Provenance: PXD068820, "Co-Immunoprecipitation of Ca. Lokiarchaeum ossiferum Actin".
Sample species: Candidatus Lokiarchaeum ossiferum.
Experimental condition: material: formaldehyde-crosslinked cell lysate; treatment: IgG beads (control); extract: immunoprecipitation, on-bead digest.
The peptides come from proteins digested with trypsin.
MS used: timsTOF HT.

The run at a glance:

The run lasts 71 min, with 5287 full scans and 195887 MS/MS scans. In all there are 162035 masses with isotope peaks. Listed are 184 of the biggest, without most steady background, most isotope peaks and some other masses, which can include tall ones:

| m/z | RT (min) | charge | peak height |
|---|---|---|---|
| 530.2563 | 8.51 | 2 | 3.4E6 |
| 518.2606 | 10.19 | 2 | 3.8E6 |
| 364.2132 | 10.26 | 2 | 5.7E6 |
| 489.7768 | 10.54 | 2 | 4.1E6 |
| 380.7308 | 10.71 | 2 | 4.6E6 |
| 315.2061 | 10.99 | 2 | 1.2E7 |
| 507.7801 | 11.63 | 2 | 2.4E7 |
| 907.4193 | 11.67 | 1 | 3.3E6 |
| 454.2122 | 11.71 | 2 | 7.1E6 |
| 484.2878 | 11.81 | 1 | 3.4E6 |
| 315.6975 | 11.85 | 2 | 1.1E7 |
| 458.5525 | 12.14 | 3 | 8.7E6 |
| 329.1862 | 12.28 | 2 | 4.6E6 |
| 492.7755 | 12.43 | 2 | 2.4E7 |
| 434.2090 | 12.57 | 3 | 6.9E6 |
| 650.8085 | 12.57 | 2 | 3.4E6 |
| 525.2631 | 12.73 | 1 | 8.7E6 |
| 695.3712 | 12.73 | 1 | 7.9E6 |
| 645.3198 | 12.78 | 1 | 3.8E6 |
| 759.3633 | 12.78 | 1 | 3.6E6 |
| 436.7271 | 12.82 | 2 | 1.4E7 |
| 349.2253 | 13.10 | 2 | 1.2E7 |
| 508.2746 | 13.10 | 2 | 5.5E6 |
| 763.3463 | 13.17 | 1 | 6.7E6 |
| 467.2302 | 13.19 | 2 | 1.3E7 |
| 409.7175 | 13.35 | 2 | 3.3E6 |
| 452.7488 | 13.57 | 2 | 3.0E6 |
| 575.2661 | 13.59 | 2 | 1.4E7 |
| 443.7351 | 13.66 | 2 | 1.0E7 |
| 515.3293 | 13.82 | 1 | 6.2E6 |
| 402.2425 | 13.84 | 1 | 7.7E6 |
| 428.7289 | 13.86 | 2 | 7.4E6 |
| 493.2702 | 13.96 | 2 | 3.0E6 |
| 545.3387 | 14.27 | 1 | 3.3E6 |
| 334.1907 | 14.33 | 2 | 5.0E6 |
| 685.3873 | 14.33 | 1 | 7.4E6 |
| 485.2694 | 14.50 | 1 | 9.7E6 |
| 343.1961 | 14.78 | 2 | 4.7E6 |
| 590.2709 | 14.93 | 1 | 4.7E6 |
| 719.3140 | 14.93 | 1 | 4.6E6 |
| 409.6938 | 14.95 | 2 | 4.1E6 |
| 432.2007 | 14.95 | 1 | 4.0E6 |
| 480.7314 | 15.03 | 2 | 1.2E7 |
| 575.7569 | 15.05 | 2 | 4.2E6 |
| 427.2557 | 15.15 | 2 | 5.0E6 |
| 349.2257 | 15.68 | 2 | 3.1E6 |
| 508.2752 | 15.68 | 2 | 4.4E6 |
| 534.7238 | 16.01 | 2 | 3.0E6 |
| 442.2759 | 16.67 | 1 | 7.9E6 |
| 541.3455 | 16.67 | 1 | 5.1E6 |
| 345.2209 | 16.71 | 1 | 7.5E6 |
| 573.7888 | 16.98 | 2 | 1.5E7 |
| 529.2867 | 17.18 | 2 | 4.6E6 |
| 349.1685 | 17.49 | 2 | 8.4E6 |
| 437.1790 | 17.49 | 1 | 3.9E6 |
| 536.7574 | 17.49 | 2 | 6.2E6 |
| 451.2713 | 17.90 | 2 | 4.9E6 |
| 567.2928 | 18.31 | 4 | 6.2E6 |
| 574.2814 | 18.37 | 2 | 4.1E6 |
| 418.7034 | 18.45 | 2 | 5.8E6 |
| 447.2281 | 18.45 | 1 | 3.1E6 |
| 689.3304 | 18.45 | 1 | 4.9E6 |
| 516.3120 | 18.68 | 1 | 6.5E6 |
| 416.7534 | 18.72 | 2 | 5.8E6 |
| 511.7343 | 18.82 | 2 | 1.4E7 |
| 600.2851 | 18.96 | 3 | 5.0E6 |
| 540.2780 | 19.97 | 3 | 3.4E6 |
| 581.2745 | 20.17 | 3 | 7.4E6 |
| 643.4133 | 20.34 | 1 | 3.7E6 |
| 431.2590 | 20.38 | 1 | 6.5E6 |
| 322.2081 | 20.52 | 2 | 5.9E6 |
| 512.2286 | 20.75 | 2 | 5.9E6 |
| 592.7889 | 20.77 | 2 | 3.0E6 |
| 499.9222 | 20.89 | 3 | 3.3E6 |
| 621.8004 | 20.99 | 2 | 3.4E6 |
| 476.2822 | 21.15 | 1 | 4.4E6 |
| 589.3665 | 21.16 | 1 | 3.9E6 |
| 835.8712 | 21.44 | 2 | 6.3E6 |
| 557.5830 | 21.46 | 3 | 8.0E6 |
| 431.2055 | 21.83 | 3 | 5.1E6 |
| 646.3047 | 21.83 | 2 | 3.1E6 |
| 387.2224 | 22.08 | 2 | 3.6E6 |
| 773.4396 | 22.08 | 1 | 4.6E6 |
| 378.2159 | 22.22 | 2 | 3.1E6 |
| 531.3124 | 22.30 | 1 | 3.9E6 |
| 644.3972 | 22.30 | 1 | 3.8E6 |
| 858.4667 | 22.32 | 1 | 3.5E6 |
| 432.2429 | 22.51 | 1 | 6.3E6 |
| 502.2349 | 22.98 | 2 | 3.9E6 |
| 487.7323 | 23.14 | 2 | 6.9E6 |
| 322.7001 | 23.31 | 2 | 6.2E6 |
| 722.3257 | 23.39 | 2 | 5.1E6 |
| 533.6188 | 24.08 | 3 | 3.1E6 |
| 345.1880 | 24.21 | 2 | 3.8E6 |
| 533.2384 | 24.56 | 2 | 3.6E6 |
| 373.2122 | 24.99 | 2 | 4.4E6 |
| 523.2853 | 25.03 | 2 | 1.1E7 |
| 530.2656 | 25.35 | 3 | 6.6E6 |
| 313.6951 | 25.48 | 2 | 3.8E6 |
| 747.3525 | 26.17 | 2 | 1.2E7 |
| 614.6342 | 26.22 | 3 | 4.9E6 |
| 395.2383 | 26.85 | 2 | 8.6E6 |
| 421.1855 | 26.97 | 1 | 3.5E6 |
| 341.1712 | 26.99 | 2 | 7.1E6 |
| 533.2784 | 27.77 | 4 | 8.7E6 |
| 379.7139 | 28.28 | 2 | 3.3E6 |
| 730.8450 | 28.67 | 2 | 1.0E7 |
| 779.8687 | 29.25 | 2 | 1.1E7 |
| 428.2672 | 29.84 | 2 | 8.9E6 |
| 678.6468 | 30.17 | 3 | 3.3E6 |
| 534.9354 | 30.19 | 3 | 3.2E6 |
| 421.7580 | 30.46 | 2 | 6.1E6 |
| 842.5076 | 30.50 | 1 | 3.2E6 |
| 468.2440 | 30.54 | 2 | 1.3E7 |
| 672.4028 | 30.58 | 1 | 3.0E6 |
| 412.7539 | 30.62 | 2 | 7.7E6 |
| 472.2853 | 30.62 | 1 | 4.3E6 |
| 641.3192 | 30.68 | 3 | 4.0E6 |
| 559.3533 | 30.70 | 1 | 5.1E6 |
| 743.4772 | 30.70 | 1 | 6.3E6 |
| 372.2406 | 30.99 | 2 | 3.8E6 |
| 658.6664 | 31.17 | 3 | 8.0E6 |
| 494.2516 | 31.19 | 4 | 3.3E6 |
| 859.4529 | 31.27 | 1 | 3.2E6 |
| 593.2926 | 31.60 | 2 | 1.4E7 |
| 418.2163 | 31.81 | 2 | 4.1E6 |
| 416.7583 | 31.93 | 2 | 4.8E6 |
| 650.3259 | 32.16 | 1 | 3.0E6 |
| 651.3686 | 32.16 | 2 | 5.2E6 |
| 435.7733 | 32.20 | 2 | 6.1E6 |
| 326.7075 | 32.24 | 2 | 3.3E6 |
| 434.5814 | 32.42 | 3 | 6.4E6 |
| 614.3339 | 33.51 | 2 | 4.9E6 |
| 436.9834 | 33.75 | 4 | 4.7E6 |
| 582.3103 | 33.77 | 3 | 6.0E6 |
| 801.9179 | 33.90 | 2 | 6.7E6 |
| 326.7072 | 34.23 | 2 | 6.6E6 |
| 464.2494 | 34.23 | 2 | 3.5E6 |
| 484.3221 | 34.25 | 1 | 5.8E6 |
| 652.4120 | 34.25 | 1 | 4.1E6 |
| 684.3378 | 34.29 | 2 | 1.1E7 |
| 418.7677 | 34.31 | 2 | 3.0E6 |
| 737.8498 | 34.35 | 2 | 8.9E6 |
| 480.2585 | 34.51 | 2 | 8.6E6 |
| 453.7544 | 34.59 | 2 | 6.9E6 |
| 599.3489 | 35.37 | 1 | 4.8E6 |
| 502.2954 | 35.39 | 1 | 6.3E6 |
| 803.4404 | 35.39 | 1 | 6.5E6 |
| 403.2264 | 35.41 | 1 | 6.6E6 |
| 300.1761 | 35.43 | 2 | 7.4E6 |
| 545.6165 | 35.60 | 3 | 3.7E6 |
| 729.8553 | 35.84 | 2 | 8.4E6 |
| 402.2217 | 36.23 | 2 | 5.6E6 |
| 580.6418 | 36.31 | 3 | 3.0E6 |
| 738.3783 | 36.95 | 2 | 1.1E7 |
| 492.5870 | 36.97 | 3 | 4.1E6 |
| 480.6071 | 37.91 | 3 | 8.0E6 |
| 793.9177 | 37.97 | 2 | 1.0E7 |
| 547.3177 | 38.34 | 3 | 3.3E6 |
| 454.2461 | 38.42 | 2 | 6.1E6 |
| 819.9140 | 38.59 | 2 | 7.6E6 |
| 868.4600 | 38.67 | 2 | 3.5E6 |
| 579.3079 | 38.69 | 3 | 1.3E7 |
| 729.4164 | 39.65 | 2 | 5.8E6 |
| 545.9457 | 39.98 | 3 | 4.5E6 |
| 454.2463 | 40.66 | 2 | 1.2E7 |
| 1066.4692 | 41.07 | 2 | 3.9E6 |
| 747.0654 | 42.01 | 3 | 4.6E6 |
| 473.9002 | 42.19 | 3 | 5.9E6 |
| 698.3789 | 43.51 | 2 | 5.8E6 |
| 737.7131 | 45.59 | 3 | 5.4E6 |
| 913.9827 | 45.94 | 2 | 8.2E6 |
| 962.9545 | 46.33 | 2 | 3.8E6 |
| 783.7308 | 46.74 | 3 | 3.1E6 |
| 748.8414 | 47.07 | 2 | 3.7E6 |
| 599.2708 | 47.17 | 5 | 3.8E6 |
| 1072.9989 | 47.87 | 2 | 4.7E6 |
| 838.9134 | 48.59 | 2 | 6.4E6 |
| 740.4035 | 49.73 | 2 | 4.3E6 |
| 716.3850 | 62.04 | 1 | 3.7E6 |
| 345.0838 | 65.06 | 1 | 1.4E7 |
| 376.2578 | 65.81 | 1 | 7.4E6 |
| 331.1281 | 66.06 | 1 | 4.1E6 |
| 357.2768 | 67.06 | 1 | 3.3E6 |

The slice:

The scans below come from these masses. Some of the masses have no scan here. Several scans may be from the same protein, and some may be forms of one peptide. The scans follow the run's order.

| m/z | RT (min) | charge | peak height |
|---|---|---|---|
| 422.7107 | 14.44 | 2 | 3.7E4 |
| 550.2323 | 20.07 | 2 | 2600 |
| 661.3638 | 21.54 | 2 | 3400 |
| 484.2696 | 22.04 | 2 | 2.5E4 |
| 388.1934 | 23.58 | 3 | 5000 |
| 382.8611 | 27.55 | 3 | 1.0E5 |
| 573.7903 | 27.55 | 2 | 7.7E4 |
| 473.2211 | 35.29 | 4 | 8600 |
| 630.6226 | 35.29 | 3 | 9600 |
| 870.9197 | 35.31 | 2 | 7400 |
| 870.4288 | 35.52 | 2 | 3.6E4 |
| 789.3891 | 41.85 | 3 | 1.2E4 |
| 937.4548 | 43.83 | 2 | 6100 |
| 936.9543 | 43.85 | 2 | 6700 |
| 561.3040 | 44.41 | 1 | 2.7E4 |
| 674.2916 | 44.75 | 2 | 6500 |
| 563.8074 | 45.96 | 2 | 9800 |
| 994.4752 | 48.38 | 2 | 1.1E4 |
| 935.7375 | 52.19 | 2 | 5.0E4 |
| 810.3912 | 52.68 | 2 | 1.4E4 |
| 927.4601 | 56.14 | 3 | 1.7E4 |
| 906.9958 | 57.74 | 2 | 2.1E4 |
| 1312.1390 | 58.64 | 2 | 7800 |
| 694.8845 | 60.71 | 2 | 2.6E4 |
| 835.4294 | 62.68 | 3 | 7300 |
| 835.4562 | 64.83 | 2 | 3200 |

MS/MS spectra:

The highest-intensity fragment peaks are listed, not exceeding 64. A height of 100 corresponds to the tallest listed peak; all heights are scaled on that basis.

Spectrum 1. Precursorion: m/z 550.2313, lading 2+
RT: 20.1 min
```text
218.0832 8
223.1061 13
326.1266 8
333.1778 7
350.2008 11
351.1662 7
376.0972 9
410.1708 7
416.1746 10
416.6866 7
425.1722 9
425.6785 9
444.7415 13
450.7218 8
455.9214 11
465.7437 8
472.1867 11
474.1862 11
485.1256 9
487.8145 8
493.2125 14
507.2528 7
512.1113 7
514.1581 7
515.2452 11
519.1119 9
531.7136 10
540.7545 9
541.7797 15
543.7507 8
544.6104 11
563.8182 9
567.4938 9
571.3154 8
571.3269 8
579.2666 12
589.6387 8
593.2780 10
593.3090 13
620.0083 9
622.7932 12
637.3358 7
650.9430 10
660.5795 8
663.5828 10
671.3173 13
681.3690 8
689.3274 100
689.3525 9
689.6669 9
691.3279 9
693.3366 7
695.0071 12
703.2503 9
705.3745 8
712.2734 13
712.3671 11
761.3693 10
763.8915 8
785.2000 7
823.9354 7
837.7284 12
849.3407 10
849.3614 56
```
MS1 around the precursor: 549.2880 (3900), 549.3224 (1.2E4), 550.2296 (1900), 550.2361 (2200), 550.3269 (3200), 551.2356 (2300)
Possible identities:
1) SYC(+57.02)PVC(+57.02)GEK: 0.98
Fragment annotation:
- 223.1061: a2
- 333.1778: y3
- 416.1746: y7-H2O²⁺
- 493.2125: y4
- 671.3173: y6-H2O
- 689.3274: y6
- 849.3614: y7

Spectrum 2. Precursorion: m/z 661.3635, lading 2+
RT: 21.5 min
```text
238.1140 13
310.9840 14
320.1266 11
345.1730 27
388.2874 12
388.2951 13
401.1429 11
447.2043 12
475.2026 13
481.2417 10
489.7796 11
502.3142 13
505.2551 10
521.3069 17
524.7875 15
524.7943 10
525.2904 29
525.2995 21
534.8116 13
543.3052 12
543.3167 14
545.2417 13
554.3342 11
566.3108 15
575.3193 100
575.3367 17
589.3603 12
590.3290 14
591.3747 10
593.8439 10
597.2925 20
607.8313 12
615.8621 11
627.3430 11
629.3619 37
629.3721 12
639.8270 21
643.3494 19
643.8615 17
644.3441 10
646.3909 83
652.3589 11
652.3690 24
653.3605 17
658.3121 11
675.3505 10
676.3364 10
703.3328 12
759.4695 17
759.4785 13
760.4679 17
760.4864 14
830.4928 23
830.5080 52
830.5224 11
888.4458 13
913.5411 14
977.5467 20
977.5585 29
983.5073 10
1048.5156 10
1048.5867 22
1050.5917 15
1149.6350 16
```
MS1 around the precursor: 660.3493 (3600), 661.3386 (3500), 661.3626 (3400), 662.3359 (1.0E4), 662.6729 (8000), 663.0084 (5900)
Possible identities:
1) ATTAM(+15.99)AIGSNIKK: 0.99
Fragment annotation:
- 320.1266: internal-TAM(+15.99)
- 345.1730: b4
- 388.2951: y3
- 524.7943: y10²⁺
- 543.3167: y11-CH4SO²⁺
- 545.2417: b6-H2O
- 566.3108: y11-H2O²⁺
- 575.3193: y11²⁺
- 589.3603: y5
- 629.3619: y6-NH3
- 646.3909: y6
- 652.3589: prec-H2O²⁺
- 658.3121: b7-H2O
- 676.3364: b7
- 759.4695: y7
- 830.5080: y8
- 977.5467: y9
- 1048.5867: y10
- 1149.6350: y11

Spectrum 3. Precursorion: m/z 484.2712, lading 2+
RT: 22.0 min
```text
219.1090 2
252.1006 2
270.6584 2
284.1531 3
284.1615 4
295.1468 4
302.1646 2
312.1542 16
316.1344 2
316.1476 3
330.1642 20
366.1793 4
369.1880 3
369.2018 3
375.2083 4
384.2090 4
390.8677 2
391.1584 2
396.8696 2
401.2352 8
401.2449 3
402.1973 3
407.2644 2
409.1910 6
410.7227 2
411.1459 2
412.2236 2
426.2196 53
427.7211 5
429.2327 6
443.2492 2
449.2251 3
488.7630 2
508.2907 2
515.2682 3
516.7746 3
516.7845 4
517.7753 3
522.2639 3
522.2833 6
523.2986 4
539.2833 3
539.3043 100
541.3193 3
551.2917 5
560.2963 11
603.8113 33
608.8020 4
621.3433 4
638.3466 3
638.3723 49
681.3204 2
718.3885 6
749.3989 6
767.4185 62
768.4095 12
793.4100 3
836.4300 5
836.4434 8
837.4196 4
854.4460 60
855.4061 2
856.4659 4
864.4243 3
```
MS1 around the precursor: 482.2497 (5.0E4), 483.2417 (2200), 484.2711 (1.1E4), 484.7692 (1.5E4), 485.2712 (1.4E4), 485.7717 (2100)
Possible identities:
1) LSEVLGGHR: 0.99
Fragment annotation:
- 295.1468: y2-NH3
- 312.1542: b3-H2O
- 316.1476: internal-SEV
- 330.1642: b3
- 369.2018: y3
- 375.2083: y7-H2O²⁺
- 384.2090: y7²⁺
- 401.2352: a4
- 409.1910: y4-NH3
- 426.2196: y4
- 427.7211: y8²⁺
- 429.2327: b4
- 522.2833: y5-NH3
- 539.3043: y5
- 621.3433: y6-NH3
- 638.3466: b7-H2O
- 638.3723: y6
- 749.3989: y7-H2O
- 767.4185: y7
- 793.4100: b8
- 836.4434: y8-H2O
- 837.4196: y8-NH3
- 854.4460: y8

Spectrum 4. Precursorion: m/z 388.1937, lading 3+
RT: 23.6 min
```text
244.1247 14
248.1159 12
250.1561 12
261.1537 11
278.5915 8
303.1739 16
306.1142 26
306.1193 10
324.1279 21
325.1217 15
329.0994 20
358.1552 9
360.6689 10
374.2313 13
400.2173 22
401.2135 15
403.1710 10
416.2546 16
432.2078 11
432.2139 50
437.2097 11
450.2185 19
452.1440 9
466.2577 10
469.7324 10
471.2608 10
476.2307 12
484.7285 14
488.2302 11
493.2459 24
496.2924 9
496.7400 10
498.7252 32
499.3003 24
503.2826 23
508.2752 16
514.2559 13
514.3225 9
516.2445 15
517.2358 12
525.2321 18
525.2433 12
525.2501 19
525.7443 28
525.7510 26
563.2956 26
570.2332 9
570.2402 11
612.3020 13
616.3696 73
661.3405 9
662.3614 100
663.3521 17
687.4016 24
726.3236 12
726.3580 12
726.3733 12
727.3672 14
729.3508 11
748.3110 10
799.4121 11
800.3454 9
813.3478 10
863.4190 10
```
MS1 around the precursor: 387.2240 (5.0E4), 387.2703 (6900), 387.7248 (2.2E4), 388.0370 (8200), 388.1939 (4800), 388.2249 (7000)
Possible identities:
1) LGEHYM(+15.99)LQR: 0.99
Fragment annotation:
- 303.1739: y2
- 416.2546: y3
- 432.2139: y6²⁺
- 437.2097: b4
- 488.2302: y7-NH3²⁺
- 493.2459: y8-CH4SO²⁺
- 496.7400: y7²⁺
- 499.3003: y4-CH4SO
- 516.2445: y8-H2O²⁺
- 525.2433: y8²⁺
- 563.2956: y4
- 662.3614: y5-CH4SO
- 726.3580: y5
- 863.4190: y6

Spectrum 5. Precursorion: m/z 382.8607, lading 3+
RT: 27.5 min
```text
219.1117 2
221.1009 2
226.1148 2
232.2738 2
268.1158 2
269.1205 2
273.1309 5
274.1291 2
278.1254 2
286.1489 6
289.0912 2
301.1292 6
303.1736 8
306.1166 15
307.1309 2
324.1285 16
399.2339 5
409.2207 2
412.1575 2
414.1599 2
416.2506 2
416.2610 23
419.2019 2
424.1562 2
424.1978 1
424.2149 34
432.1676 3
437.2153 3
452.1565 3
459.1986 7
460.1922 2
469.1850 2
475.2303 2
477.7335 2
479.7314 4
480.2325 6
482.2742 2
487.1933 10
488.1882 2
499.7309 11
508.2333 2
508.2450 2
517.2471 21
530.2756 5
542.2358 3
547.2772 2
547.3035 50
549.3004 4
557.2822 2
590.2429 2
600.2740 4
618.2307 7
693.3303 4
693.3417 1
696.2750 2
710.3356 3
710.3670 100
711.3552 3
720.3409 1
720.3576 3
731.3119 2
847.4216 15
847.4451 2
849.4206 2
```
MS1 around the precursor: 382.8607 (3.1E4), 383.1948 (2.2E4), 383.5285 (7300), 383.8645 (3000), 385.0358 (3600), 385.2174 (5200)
Relative to scan 4, this peptide measures about 16.00 Da lighter. Shared peaks include that scan's b4, y2 and y3. Shifted by that mass, divided by the ion's charge: scan 4's y4 to 547.3035, y5 to 710.3670, y6 to 847.4216, y6²⁺ to 424.2149, y8²⁺ to 517.2471.
Possible identities:
1) LGEHYMLQR: 0.99
Fragment annotation:
- 219.1117: b4²⁺
- 286.1489: y2-NH3
- 301.1292: internal-HY
- 303.1736: y2
- 306.1166: internal-GEH-H2O
- 324.1285: internal-GEH
- 399.2339: y3-NH3
- 409.2207: a4
- 416.2610: y3
- 419.2019: b4-H2O
- 424.2149: y6²⁺
- 432.1676: internal-HYM
- 437.2153: b4
- 477.7335: b8-H2O²⁺
- 479.7314: y7-H2O²⁺
- 480.2325: y7-NH3²⁺
- 487.1933: internal-GEHY
- 508.2450: y8-H2O²⁺
- 517.2471: y8²⁺
- 530.2756: y4-NH3
- 547.3035: y4
- 600.2740: b5
- 693.3417: y5-NH3
- 710.3670: y5
- 731.3119: b6
- 847.4216: y6

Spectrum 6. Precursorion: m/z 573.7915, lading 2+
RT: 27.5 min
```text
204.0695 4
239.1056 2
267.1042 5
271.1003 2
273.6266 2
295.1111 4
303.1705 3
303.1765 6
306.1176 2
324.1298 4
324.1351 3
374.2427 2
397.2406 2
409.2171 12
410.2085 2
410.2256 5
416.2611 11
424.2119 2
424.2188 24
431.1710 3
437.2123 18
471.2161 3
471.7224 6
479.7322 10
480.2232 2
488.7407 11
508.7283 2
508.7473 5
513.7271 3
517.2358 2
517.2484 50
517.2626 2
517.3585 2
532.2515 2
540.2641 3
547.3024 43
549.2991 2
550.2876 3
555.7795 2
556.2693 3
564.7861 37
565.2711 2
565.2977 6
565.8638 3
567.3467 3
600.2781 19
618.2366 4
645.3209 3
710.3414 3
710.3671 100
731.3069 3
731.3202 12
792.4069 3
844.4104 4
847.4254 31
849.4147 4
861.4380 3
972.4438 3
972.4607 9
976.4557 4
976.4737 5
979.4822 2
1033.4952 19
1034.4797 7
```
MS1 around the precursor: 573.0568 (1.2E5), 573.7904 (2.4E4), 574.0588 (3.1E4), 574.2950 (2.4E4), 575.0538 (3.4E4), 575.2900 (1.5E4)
The same neutral mass as scan 5, at another charge and at about the same time. The peaks in common include scan 5's b6, y2, y3, y4, y5, y6, y6²⁺ and y8²⁺.
Possible identities:
1) LGEHYMLQR: 0.99
Fragment annotation:
- 295.1111: internal-YM
- 303.1765: y2
- 306.1176: internal-GEH-H2O
- 324.1298: internal-GEH
- 409.2171: a4
- 416.2611: y3
- 424.2188: y6²⁺
- 437.2123: b4
- 479.7322: y7-H2O²⁺
- 480.2232: y7-NH3²⁺
- 488.7407: y7²⁺
- 508.7283: y8-NH3²⁺
- 517.2484: y8²⁺
- 547.3024: y4
- 564.7861: prec-H2O²⁺
- 565.2711: prec-NH3²⁺
- 600.2781: b5
- 710.3671: y5
- 731.3202: b6
- 844.4104: b7
- 847.4254: y6
- 972.4607: b8
- 976.4737: y7
- 1033.4952: y8

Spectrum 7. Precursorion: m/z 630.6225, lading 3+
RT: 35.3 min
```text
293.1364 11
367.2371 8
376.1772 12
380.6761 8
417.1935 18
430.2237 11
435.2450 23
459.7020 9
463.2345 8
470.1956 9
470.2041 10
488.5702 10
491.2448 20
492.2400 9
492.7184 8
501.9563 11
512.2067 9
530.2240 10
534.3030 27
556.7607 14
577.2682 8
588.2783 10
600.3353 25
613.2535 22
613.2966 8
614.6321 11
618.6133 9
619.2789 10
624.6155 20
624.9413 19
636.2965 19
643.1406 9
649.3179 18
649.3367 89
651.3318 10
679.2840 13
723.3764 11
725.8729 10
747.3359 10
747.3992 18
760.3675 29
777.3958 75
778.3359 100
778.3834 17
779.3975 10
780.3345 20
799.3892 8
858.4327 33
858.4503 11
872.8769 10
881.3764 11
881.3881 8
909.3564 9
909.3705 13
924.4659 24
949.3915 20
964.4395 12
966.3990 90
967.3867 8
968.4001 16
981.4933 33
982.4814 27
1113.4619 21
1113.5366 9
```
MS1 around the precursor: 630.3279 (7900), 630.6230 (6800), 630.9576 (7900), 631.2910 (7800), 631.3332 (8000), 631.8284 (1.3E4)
Possible identities:
1) EERDTFMGFQDVC(+57.02)KK: 0.99
Fragment annotation:
- 435.2450: y3
- 491.2448: y8²⁺
- 512.2067: b4-H2O
- 530.2240: b4
- 534.3030: y4
- 556.7607: y9²⁺
- 613.2535: b5-H2O
- 624.6155: prec-H2O³⁺
- 624.9413: prec-NH3³⁺
- 649.3367: y5
- 760.3675: y6-NH3
- 777.3958: y6
- 778.3359: b6
- 881.3881: a7
- 909.3705: b7
- 924.4659: y7
- 964.4395: y8-NH3
- 966.3990: b8
- 981.4933: y8
- 1113.4619: b9

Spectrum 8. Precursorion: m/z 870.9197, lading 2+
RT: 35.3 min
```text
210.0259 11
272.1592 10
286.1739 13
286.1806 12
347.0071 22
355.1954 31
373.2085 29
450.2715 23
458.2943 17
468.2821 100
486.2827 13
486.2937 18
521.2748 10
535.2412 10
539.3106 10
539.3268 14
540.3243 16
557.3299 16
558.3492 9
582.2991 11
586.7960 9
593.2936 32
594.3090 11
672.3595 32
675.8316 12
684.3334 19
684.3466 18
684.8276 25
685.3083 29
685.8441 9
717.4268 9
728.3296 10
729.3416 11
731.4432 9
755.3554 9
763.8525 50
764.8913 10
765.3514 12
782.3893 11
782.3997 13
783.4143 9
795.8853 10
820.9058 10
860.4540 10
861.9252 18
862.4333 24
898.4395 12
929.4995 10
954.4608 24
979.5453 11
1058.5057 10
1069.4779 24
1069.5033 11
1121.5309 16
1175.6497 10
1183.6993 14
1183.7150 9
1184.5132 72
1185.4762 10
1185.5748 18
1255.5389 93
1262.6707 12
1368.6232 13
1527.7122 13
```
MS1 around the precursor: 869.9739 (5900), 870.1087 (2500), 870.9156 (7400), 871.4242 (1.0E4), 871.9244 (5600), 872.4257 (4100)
Possible identities:
1) TLASIADN(+0.98)GDVTYNGTK: 0.99
Fragment annotation:
- 272.1592: internal-LAS
- 286.1739: b3
- 355.1954: b4-H2O
- 373.2085: b4
- 458.2943: a5
- 468.2821: b5-H2O
- 486.2937: b5
- 535.2412: y10²⁺
- 539.3268: b6-H2O
- 557.3299: b6
- 582.2991: y5
- 672.3595: b7
- 684.8276: y13²⁺
- 728.3296: y14²⁺
- 763.8525: y15²⁺
- 782.3997: y7
- 861.9252: prec-H2O²⁺
- 862.4333: prec-H2O²⁺ M+1
- 954.4608: y9
- 1058.5057: b11
- 1069.4779: y10
- 1184.5132: y11
- 1255.5389: y12
- 1368.6232: y13

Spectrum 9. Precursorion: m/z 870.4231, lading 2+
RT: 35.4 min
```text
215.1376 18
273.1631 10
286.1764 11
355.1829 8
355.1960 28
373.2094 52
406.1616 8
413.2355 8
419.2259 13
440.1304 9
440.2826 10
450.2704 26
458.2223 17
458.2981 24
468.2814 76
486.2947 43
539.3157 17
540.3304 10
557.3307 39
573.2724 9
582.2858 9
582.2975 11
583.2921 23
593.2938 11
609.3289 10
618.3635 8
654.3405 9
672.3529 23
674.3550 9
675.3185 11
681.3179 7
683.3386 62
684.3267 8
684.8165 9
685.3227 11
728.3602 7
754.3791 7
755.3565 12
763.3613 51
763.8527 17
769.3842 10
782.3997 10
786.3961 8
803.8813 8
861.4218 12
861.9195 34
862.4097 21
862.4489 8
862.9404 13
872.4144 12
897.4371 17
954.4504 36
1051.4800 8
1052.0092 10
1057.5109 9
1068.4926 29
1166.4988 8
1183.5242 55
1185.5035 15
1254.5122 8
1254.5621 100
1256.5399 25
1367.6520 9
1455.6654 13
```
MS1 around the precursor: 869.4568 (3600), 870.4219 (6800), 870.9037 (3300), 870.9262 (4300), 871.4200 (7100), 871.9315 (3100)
Relative to scan 8, this peptide measures about 0.99 Da lighter. Recurring here: that scan's b3, b4, b5, b6, b7, y5, y7 and y9. Moved by the same mass: scan 8's b11 to 1057.5109, y10 to 1068.4926, y11 to 1183.5242, y12 to 1254.5621, y13 to 1367.6520.
Possible identities:
1) TLASIADNGDVTYNGTK: 0.99
Fragment annotation:
- 215.1376: b2
- 286.1764: b3
- 355.1960: b4-H2O
- 373.2094: b4
- 419.2259: y4
- 458.2981: a5
- 468.2814: b5-H2O
- 486.2947: b5
- 539.3157: b6-H2O
- 557.3307: b6
- 582.2858: y5
- 654.3405: b7-H2O
- 672.3529: b7
- 675.3185: y13-H2O²⁺
- 683.3386: y6
- 684.3267: y13²⁺
- 763.3613: y15²⁺
- 769.3842: b8-NH3
- 782.3997: y7
- 786.3961: b8
- 861.4218: prec-H2O²⁺
- 861.9195: prec-NH3²⁺
- 897.4371: y8
- 954.4504: y9
- 1051.4800: y10-NH3
- 1057.5109: b11
- 1068.4926: y10
- 1166.4988: y11-NH3
- 1183.5242: y11
- 1254.5621: y12
- 1367.6520: y13

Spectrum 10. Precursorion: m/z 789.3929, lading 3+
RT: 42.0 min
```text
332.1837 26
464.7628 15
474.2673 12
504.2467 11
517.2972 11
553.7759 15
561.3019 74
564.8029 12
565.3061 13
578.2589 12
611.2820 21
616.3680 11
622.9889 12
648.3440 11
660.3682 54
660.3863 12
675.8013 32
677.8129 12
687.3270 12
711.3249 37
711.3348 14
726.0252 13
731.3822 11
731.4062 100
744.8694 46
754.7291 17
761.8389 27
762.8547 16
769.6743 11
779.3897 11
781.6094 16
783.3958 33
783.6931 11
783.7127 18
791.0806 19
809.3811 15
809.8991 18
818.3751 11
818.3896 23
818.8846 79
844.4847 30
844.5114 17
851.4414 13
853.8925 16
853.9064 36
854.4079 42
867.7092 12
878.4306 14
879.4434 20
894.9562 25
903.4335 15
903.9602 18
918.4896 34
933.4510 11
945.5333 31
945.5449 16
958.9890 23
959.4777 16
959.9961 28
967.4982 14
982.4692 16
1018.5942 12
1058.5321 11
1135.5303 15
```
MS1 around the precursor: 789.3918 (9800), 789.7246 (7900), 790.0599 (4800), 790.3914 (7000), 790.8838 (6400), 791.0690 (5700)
Possible identities:
1) IHKGETPDPMDEATLAVSAAQGK: 0.99
Fragment annotation:
- 464.7628: y10-NH3²⁺
- 474.2673: y5
- 553.7759: b10²⁺
- 561.3019: y6
- 564.8029: y12-NH3²⁺
- 565.3061: b5
- 611.2820: b11²⁺
- 648.3440: b6-H2O
- 660.3682: y7
- 675.8013: b12²⁺
- 687.3270: y14-H2O²⁺
- 711.3249: b13²⁺
- 731.4062: y8
- 744.8694: y15²⁺
- 761.8389: b14²⁺
- 783.3958: prec-H2O³⁺
- 783.7127: prec-NH3³⁺
- 809.3811: b15-H2O²⁺
- 818.3896: b15²⁺
- 844.4847: y9
- 853.9064: b16²⁺
- 854.4079: b16²⁺ M+1
- 878.4306: b8
- 903.4335: b17²⁺
- 945.5333: y10
- 982.4692: b19²⁺
- 1058.5321: y21²⁺

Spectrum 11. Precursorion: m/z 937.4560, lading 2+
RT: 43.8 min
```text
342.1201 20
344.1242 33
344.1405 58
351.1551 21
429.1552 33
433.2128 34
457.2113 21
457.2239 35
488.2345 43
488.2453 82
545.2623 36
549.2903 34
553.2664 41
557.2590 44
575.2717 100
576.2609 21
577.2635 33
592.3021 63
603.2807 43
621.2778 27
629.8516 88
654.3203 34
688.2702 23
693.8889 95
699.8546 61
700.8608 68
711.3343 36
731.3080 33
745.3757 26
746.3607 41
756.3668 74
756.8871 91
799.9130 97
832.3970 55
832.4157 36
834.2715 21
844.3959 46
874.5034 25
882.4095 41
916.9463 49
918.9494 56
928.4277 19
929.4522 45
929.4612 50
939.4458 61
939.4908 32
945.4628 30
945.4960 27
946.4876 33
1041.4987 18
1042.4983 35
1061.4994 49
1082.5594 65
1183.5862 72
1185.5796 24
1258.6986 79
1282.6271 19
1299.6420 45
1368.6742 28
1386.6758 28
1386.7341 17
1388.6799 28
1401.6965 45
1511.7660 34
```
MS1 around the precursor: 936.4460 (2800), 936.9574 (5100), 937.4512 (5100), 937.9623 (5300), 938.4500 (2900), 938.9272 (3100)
Possible identities:
1) (+43.01)-TMSITNTHLSGISPEDK: 0.85
Fragment annotation:
- 433.2128: internal-MSIT
- 488.2345: y4
- 557.2590: y5-H2O
- 575.2717: y5
- 577.2635: b5
- 592.3021: y11²⁺
- 699.8546: y13²⁺
- 745.3757: y7
- 799.9130: y15²⁺
- 832.3970: y8
- 945.4960: y9
- 1042.4983: b9
- 1082.5594: y10
- 1183.5862: y11
- 1282.6271: b12-NH3
- 1299.6420: b12
- 1368.6742: b13-H2O
- 1386.6758: b13
- 1511.7660: y14

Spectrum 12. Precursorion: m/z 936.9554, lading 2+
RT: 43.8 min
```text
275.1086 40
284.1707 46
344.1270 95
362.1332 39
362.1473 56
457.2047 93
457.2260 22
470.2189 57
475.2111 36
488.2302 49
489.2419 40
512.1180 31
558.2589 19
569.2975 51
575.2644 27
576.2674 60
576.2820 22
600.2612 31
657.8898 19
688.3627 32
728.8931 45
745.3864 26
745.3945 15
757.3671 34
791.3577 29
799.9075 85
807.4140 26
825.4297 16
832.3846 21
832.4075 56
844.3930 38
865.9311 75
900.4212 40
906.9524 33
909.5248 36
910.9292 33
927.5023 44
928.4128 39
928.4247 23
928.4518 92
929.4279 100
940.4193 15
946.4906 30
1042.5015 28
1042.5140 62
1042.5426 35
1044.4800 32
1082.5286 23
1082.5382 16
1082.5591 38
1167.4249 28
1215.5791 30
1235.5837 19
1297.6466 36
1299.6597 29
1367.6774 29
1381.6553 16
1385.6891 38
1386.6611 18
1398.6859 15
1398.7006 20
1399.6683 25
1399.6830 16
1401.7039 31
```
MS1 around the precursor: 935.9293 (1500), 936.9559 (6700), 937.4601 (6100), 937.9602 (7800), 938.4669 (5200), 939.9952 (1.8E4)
Compared with scan 11, the neutral mass is about 1.00 Da lighter. Recurring here: scan 11's y4, y5, y7, y8, y10 and y15²⁺. Shifted by that mass: that scan's b5 to 576.2674, b13 to 1385.6891.
Possible identities:
1) (+42.01)-TMSITNTHLSGISPEDK: 0.99
Fragment annotation:
- 275.1086: b2
- 344.1270: b3-H2O
- 362.1332: b3
- 457.2047: b4-H2O
- 470.2189: y4-H2O
- 488.2302: y4
- 558.2589: b5-H2O
- 575.2644: y5
- 576.2674: b5
- 688.3627: y6
- 745.3864: y7
- 791.3577: b7
- 799.9075: y15²⁺
- 832.4075: y8
- 900.4212: a8
- 928.4247: b8
- 928.4518: prec-NH3²⁺
- 1082.5382: y10
- 1297.6466: y12
- 1367.6774: b13-H2O
- 1381.6553: y13-NH3
- 1385.6891: b13
- 1398.6859: y13
- 1399.6830: y13 M+1

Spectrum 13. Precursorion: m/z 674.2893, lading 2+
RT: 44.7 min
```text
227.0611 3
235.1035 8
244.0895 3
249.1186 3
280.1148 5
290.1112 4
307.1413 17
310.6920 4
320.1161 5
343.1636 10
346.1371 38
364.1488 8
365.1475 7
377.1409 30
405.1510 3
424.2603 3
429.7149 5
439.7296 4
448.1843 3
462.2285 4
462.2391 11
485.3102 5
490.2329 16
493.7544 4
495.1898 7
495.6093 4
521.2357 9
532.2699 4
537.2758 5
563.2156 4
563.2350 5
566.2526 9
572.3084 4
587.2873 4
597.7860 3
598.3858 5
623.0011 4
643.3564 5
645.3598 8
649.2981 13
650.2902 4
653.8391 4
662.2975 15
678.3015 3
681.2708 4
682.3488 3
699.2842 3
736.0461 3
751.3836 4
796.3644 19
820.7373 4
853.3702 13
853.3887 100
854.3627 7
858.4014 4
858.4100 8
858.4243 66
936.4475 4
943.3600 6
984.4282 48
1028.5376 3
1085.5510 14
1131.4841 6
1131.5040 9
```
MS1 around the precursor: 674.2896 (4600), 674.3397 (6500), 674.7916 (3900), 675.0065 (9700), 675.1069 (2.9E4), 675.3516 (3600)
Possible identities:
1) DTFMGFQDVC(+57.02)K: 0.99
Fragment annotation:
- 307.1413: y2
- 343.1636: internal-QDV
- 346.1371: b3-H2O
- 364.1488: b3
- 448.1843: internal-GFQD
- 490.2329: internal-FQDV
- 495.1898: b4
- 521.2357: y4
- 566.2526: y9²⁺
- 649.2981: y5
- 681.2708: b6-H2O
- 699.2842: b6
- 796.3644: y6
- 853.3887: y7
- 984.4282: y8
- 1131.5040: y9

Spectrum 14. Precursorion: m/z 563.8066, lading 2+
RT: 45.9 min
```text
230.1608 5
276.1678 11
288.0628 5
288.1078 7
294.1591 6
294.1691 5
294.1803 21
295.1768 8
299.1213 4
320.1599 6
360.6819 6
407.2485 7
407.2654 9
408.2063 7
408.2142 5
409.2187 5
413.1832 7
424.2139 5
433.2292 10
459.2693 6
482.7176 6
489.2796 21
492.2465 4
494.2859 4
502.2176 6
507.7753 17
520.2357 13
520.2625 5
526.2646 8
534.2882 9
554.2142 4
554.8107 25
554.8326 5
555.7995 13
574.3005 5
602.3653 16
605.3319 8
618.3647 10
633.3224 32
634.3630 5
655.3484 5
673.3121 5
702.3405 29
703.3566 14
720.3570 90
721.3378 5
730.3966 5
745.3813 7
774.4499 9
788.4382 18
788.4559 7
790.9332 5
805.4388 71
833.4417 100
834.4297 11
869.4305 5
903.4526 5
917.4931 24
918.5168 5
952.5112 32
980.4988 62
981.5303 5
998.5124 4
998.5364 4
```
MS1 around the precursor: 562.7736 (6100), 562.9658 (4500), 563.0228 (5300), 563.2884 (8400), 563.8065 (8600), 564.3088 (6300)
Possible identities:
1) RTMMLSLFK: 0.95
Fragment annotation:
- 230.1608: a2
- 294.1803: y2
- 360.6819: b6²⁺
- 407.2654: y3
- 408.2142: b7-H2O²⁺
- 492.2465: a4
- 502.2176: b4-H2O
- 520.2357: b4
- 554.8107: prec-H2O²⁺
- 633.3224: b5
- 702.3405: b6-H2O
- 720.3570: b6
- 805.4388: a7
- 833.4417: b7
- 952.5112: y8-H2O
- 980.4988: b8

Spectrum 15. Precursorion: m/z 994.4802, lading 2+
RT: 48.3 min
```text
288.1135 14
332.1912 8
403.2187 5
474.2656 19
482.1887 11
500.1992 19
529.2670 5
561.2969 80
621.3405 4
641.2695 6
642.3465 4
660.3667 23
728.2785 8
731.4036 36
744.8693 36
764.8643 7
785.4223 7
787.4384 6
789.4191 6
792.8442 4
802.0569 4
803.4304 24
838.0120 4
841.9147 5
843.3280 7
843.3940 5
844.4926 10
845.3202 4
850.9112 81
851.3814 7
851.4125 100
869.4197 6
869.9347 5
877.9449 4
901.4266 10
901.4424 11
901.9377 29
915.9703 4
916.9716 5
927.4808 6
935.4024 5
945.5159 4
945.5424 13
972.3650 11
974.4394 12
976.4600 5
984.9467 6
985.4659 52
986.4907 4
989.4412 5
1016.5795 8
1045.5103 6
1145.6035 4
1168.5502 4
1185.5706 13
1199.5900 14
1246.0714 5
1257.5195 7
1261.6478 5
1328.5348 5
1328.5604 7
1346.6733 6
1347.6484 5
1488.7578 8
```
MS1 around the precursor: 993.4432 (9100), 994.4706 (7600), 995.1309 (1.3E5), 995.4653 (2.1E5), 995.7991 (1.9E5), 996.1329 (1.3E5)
Relative to scan 10, this peptide measures about 378.21 Da lighter. Shared peaks include scan 10's y5, y6, y7, y8, y9, y10 and y15²⁺.
Possible identities:
1) GETPDPMDEATLAVSAAQGK: 0.90
Fragment annotation:
- 288.1135: b3
- 332.1912: y3
- 474.2656: y5
- 482.1887: b5-H2O
- 500.1992: b5
- 561.2969: y6
- 642.3465: y7-H2O
- 660.3667: y7
- 728.2785: b7
- 731.4036: y8
- 744.8693: y15²⁺
- 841.9147: y17-H2O²⁺
- 843.3280: b8
- 844.4926: y9
- 850.9112: y17²⁺
- 851.4125: y17²⁺ M+1
- 901.4424: y18²⁺
- 945.5424: y10
- 972.3650: b9
- 985.4659: prec-H2O²⁺
- 1016.5795: y11
- 1145.6035: y12
- 1257.5195: b12
- 1328.5604: b13
- 1488.7578: y15

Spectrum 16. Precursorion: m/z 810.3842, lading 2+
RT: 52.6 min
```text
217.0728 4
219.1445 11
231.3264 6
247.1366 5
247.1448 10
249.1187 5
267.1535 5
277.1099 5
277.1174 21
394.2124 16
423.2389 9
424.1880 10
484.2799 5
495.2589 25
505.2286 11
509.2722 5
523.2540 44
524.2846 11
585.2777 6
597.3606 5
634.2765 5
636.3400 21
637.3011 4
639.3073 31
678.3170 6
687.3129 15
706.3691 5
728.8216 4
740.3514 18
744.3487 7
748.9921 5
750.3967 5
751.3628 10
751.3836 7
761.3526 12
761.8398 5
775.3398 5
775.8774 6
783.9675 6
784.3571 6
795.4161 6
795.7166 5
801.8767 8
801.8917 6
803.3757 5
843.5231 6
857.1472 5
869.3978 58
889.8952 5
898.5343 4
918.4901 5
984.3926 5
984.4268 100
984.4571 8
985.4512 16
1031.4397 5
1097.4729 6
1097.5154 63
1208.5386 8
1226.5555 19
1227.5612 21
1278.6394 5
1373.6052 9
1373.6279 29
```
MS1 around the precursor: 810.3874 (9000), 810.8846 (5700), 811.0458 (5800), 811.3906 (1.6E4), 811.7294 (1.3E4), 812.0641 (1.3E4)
Possible identities:
1) VFFEIDETDTTFR: 0.99
Fragment annotation:
- 247.1448: b2
- 277.1174: internal-FE
- 394.2124: b3
- 423.2389: y3
- 424.1880: internal-FFE
- 495.2589: a4
- 505.2286: internal-FEID
- 523.2540: b4
- 524.2846: y4
- 636.3400: b5
- 639.3073: y5
- 678.3170: y11-H2O²⁺
- 687.3129: y11²⁺
- 740.3514: y6
- 751.3628: b6
- 801.8767: prec-NH3²⁺
- 869.3978: y7
- 984.4268: y8
- 1097.5154: y9
- 1208.5386: y10-H2O
- 1226.5555: y10
- 1227.5612: y10 M+1
- 1373.6279: y11

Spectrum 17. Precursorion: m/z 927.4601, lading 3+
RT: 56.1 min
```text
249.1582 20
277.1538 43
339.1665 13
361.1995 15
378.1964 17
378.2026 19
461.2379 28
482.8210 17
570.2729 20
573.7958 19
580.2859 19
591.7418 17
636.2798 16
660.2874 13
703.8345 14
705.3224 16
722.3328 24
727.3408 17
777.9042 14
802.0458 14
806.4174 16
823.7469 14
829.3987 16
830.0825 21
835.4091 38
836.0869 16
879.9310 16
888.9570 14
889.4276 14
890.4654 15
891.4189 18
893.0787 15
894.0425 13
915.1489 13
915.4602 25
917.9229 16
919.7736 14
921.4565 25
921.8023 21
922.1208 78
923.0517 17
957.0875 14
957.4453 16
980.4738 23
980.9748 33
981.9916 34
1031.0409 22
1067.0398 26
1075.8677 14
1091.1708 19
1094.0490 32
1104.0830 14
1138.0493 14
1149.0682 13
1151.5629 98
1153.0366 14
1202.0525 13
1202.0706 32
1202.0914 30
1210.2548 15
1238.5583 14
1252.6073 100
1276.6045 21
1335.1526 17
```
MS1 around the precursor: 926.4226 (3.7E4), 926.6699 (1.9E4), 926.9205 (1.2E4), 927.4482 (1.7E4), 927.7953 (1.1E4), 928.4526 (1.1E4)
Possible identities:
1) IYTTN(+0.98)GAVADYFSTYGVLDVSNPRR: 0.80
Fragment annotation:
- 249.1582: a2
- 277.1538: b2
- 378.2026: b3
- 461.2379: b4-H2O
- 705.3224: b7-NH3
- 722.3328: b7
- 835.4091: y23³⁺
- 921.4565: prec-H2O³⁺
- 980.4738: y17²⁺
- 980.9748: y17²⁺ M+1
- 1094.0490: y20²⁺
- 1151.5629: y21²⁺
- 1202.0914: y22²⁺
- 1252.6073: y23²⁺

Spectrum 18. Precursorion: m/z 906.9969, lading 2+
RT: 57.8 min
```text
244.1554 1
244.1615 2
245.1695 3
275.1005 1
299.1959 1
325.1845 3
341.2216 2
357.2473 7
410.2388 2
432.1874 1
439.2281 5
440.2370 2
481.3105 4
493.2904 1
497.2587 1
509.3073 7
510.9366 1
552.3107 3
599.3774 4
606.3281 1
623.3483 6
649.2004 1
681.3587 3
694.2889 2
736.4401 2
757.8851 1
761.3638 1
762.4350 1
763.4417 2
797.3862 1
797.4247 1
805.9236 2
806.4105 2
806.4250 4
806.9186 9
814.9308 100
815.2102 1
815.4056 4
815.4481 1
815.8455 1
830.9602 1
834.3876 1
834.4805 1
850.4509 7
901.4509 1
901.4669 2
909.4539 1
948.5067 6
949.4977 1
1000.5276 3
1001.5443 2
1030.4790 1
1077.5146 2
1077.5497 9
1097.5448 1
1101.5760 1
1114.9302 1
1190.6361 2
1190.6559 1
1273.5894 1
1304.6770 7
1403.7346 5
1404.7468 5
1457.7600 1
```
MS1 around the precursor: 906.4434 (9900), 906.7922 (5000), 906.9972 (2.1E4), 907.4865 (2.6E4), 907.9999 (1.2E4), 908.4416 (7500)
Possible identities:
1) LAPQVNIEDAYEILPK: 0.99
Fragment annotation:
- 244.1615: y2
- 325.1845: internal-PQV
- 357.2473: y3
- 410.2388: b4
- 439.2281: internal-PQVN
- 481.3105: a5
- 509.3073: b5
- 552.3107: internal-PQVNI
- 599.3774: y5
- 606.3281: b6-NH3
- 623.3483: b6
- 681.3587: internal-PQVNIE
- 736.4401: b7
- 757.8851: y13-NH3²⁺
- 762.4350: y6
- 805.9236: y14-H2O²⁺
- 806.4105: y14-NH3²⁺
- 814.9308: y14²⁺
- 850.4509: y15²⁺
- 948.5067: y8
- 1077.5497: y9
- 1190.6361: y10
- 1304.6770: y11
- 1403.7346: y12
- 1404.7468: y12 M+1

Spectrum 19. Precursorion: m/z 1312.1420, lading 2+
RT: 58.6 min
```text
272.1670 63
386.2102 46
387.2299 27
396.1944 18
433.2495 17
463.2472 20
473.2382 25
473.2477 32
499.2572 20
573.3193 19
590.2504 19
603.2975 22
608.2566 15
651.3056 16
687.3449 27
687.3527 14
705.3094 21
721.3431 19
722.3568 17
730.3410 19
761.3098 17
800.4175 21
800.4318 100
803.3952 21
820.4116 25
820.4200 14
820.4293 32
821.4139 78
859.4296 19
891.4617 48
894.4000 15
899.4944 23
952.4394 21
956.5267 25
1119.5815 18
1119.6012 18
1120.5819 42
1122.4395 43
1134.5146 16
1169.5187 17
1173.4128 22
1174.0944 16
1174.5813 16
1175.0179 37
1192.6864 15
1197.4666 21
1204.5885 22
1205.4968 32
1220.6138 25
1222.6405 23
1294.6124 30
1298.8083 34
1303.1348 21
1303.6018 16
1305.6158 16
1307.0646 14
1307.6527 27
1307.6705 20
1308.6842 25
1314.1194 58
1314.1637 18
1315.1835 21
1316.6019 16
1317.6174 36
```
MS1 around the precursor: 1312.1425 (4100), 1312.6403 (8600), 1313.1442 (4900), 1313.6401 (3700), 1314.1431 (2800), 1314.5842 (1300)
Possible identities:
1) IYTTNGAVADYFSTYGVLDVSNPR: 0.99
Fragment annotation:
- 272.1670: y2
- 386.2102: y3
- 473.2477: y4
- 687.3449: y6
- 721.3431: b7
- 800.4318: y7
- 803.3952: b8-NH3
- 820.4200: b8
- 891.4617: b9
- 899.4944: y8
- 956.5267: y9
- 1119.5815: y10
- 1220.6138: y11
- 1303.1348: prec-H2O²⁺
- 1303.6018: prec-NH3²⁺
- 1307.6527: y12
- 1316.6019: b12

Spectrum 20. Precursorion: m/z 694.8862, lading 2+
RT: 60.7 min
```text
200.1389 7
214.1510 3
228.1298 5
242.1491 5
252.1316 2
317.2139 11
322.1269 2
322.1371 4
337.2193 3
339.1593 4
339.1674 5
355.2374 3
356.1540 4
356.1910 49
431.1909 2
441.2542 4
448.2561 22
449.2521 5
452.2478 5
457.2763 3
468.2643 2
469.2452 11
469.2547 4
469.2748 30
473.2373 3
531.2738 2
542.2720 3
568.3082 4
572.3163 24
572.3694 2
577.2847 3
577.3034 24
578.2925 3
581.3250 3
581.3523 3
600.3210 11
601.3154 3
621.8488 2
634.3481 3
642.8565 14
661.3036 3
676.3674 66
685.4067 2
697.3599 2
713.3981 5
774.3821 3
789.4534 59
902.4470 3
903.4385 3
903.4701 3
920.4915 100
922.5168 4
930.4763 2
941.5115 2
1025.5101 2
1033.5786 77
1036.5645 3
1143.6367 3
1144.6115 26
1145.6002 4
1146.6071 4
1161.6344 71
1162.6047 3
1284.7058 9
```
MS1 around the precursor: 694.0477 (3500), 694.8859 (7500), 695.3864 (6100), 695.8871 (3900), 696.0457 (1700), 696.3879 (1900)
Possible identities:
1) NIQLMIVEMGLK: 0.99
Fragment annotation:
- 200.1389: a2
- 228.1298: b2
- 242.1491: internal-IQ
- 317.2139: y3
- 339.1674: b3-NH3
- 356.1910: b3
- 448.2561: y4
- 452.2478: b4-NH3
- 469.2748: b4
- 572.3163: y10-H2O²⁺
- 577.3034: y5
- 581.3250: y10²⁺
- 600.3210: b5
- 676.3674: y6
- 685.4067: a6
- 713.3981: b6
- 789.4534: y7
- 903.4701: y8-NH3
- 920.4915: y8
- 941.5115: b8
- 1033.5786: y9
- 1143.6367: y10-H2O
- 1144.6115: y10-NH3
- 1161.6344: y10

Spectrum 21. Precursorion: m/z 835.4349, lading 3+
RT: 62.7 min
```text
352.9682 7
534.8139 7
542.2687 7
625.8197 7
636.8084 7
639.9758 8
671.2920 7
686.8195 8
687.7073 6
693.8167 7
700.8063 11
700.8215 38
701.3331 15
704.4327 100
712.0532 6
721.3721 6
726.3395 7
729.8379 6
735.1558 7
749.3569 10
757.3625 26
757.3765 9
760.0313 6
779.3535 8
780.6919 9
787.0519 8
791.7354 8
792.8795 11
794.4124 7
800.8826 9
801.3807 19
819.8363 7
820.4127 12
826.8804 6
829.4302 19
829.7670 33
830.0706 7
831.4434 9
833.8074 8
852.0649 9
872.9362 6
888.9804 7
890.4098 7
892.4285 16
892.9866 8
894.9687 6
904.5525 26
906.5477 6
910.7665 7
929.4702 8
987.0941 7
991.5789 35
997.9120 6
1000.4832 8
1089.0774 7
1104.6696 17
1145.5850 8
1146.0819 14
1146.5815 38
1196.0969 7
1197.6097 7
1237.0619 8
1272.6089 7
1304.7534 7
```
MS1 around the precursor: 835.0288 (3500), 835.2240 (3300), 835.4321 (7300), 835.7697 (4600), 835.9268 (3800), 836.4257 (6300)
Possible identities:
1) LTDDYLVHENAELSSLPLIFSK: 0.90
Fragment annotation:
- 700.8215: b12²⁺
- 704.4327: y6
- 757.3625: b13²⁺
- 800.8826: b14²⁺
- 820.4127: b7
- 829.4302: prec-H2O³⁺
- 829.7670: prec-NH3³⁺
- 892.4285: b16-NH3²⁺
- 904.5525: y8
- 991.5789: y9
- 1104.6696: y10
- 1145.5850: y20²⁺
- 1146.0819: y20²⁺ M+1
- 1146.5815: y20²⁺ M+2
- 1196.0969: y21²⁺
- 1304.7534: y12

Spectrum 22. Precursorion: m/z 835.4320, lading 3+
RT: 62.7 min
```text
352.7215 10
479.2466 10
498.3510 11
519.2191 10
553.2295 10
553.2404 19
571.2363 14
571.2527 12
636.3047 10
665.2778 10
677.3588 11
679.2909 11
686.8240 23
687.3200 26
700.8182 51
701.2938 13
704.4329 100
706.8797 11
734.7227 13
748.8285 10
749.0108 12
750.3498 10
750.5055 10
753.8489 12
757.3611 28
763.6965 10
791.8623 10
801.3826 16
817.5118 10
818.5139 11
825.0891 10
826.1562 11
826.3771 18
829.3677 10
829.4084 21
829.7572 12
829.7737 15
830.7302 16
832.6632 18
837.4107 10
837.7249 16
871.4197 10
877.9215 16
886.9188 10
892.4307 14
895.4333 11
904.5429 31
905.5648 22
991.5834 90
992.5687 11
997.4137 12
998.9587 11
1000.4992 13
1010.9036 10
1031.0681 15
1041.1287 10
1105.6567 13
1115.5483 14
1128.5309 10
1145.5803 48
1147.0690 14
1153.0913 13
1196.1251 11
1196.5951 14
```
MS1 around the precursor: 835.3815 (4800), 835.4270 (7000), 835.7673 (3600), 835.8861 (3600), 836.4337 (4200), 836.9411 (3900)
The same precursor as scan 21 and at about the same time. The peaks in common include scan 21's b12²⁺, b13²⁺, y6, y8, y9 and y20²⁺.
Possible identities:
1) LTDDYLVHENAELSSLPLIFSK: 0.90
Fragment annotation:
- 352.7215: y6²⁺
- 479.2466: b8²⁺
- 636.3047: b11²⁺
- 700.8182: b12²⁺
- 704.4329: y6
- 757.3611: b13²⁺
- 791.8623: b14-H2O²⁺
- 817.5118: y7
- 829.7572: prec-NH3³⁺
- 892.4307: b16-NH3²⁺
- 904.5429: y8
- 991.5834: y9
- 1145.5803: y20²⁺
- 1196.1251: y21²⁺

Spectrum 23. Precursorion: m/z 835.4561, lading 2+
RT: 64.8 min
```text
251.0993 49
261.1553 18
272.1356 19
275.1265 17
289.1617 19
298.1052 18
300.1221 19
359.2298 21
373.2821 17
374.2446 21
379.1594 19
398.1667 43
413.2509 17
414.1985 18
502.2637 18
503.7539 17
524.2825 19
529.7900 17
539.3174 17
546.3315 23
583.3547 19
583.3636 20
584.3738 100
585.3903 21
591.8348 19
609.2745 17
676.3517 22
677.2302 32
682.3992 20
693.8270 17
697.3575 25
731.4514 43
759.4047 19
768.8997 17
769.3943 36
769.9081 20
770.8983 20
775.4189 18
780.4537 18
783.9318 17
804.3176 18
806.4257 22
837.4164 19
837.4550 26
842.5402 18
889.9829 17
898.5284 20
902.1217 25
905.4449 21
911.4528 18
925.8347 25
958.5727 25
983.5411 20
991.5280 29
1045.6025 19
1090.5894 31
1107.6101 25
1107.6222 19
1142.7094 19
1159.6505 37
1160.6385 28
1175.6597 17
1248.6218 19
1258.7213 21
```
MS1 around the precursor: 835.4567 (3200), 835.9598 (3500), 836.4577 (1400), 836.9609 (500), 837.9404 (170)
Possible identities:
1) YSFINSNIFPLLNK: 0.99
Fragment annotation:
- 251.0993: b2
- 261.1553: y2
- 374.2446: y3
- 398.1667: b3
- 584.3738: y5
- 731.4514: y6
- 958.5727: y8
- 1045.6025: y9
- 1159.6505: y10

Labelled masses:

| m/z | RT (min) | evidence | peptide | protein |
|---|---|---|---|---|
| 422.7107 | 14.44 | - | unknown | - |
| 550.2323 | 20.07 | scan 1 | SYC(+57.02)PVC(+57.02)GEK | DNA-directed RNA polymerase subunit beta (A0ABY6HSL7) |
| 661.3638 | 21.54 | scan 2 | ATTAM(+15.99)AIGSNIKK | Crotonobetainyl-CoA reductase (A0ABY6HW85) |
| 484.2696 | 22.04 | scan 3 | LSEVLGGHR | Crotonobetainyl-CoA reductase (A0ABY6HW85) |
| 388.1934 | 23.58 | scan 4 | LGEHYM(+15.99)LQR | Crotonobetainyl-CoA reductase (A0ABY6HW85) |
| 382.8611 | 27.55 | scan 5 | LGEHYMLQR | Crotonobetainyl-CoA reductase (A0ABY6HW85) |
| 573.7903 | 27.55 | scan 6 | LGEHYMLQR | Crotonobetainyl-CoA reductase (A0ABY6HW85) |
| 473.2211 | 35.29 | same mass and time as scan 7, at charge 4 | EERDTFMGFQDVC(+57.02)KK | Crotonobetainyl-CoA reductase (A0ABY6HW85) |
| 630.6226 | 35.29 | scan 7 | EERDTFMGFQDVC(+57.02)KK | Crotonobetainyl-CoA reductase (A0ABY6HW85) |
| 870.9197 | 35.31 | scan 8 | TLASIADN(+0.98)GDVTYNGTK | Crotonobetainyl-CoA reductase (A0ABY6HW85) |
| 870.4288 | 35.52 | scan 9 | TLASIADNGDVTYNGTK | Crotonobetainyl-CoA reductase (A0ABY6HW85) |
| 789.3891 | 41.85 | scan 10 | IHKGETPDPMDEATLAVSAAQGK | Crotonobetainyl-CoA reductase (A0ABY6HW85) |
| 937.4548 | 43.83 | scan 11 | (+43.01)-TMSITNTHLSGISPEDK | DNA-directed RNA polymerase subunit beta (A0ABY6HSL7) |
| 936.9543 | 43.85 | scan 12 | (+42.01)-TMSITNTHLSGISPEDK | DNA-directed RNA polymerase subunit beta (A0ABY6HSL7) |
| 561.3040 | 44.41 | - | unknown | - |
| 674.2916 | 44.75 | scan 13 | DTFMGFQDVC(+57.02)K | Crotonobetainyl-CoA reductase (A0ABY6HW85) |
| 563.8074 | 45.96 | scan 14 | RTMMLSLFK | Crotonobetainyl-CoA reductase (A0ABY6HW85) |
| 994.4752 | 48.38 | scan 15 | GETPDPMDEATLAVSAAQGK | Crotonobetainyl-CoA reductase (A0ABY6HW85) |
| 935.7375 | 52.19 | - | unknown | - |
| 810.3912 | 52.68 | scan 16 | VFFEIDETDTTFR | Uncharacterized protein (A0ABY6HK84) |
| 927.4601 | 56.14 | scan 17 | IYTTN(+0.98)GAVADYFSTYGVLDVSNPRR (uncertain) | Crotonobetainyl-CoA reductase (A0ABY6HW85), if the peptide is right |
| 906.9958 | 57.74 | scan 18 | LAPQVNIEDAYEILPK | Crotonobetainyl-CoA reductase (A0ABY6HW85) |
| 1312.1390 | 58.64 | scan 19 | IYTTNGAVADYFSTYGVLDVSNPR | Crotonobetainyl-CoA reductase (A0ABY6HW85) |
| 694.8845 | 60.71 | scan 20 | NIQLMIVEMGLK | Crotonobetainyl-CoA reductase (A0ABY6HW85) |
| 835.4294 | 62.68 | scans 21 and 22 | LTDDYLVHENAELSSLPLIFSK | Uncharacterized protein (A0ABY6HK84) |
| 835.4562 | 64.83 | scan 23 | YSFINSNIFPLLNK | Crotonobetainyl-CoA reductase (A0ABY6HW85) |

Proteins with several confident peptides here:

- Scans 1, 11 and 12: 2 peptides of DNA-directed RNA polymerase subunit beta (NEF87_002137, A0ABY6HSL7). These scans cover residues 2-18 and 1088-1096 of its 1130 residues.
- Scans 2, 3, 4, 5, 6, 7, 8, 9, 10, 13, 14, 15, 18, 19, 20 and 23: 13 peptides of Crotonobetainyl-CoA reductase (NEF87_003131, A0ABY6HW85). These scans cover residues 29-82, 167-216, 342-364 and 406-439 of its 521 residues. Scan 17 may belong here too.
- Scans 16, 21 and 22: 2 peptides of Uncharacterized protein (NEF87_000216, A0ABY6HK84). These scans cover residues 38-72 of its 79 residues.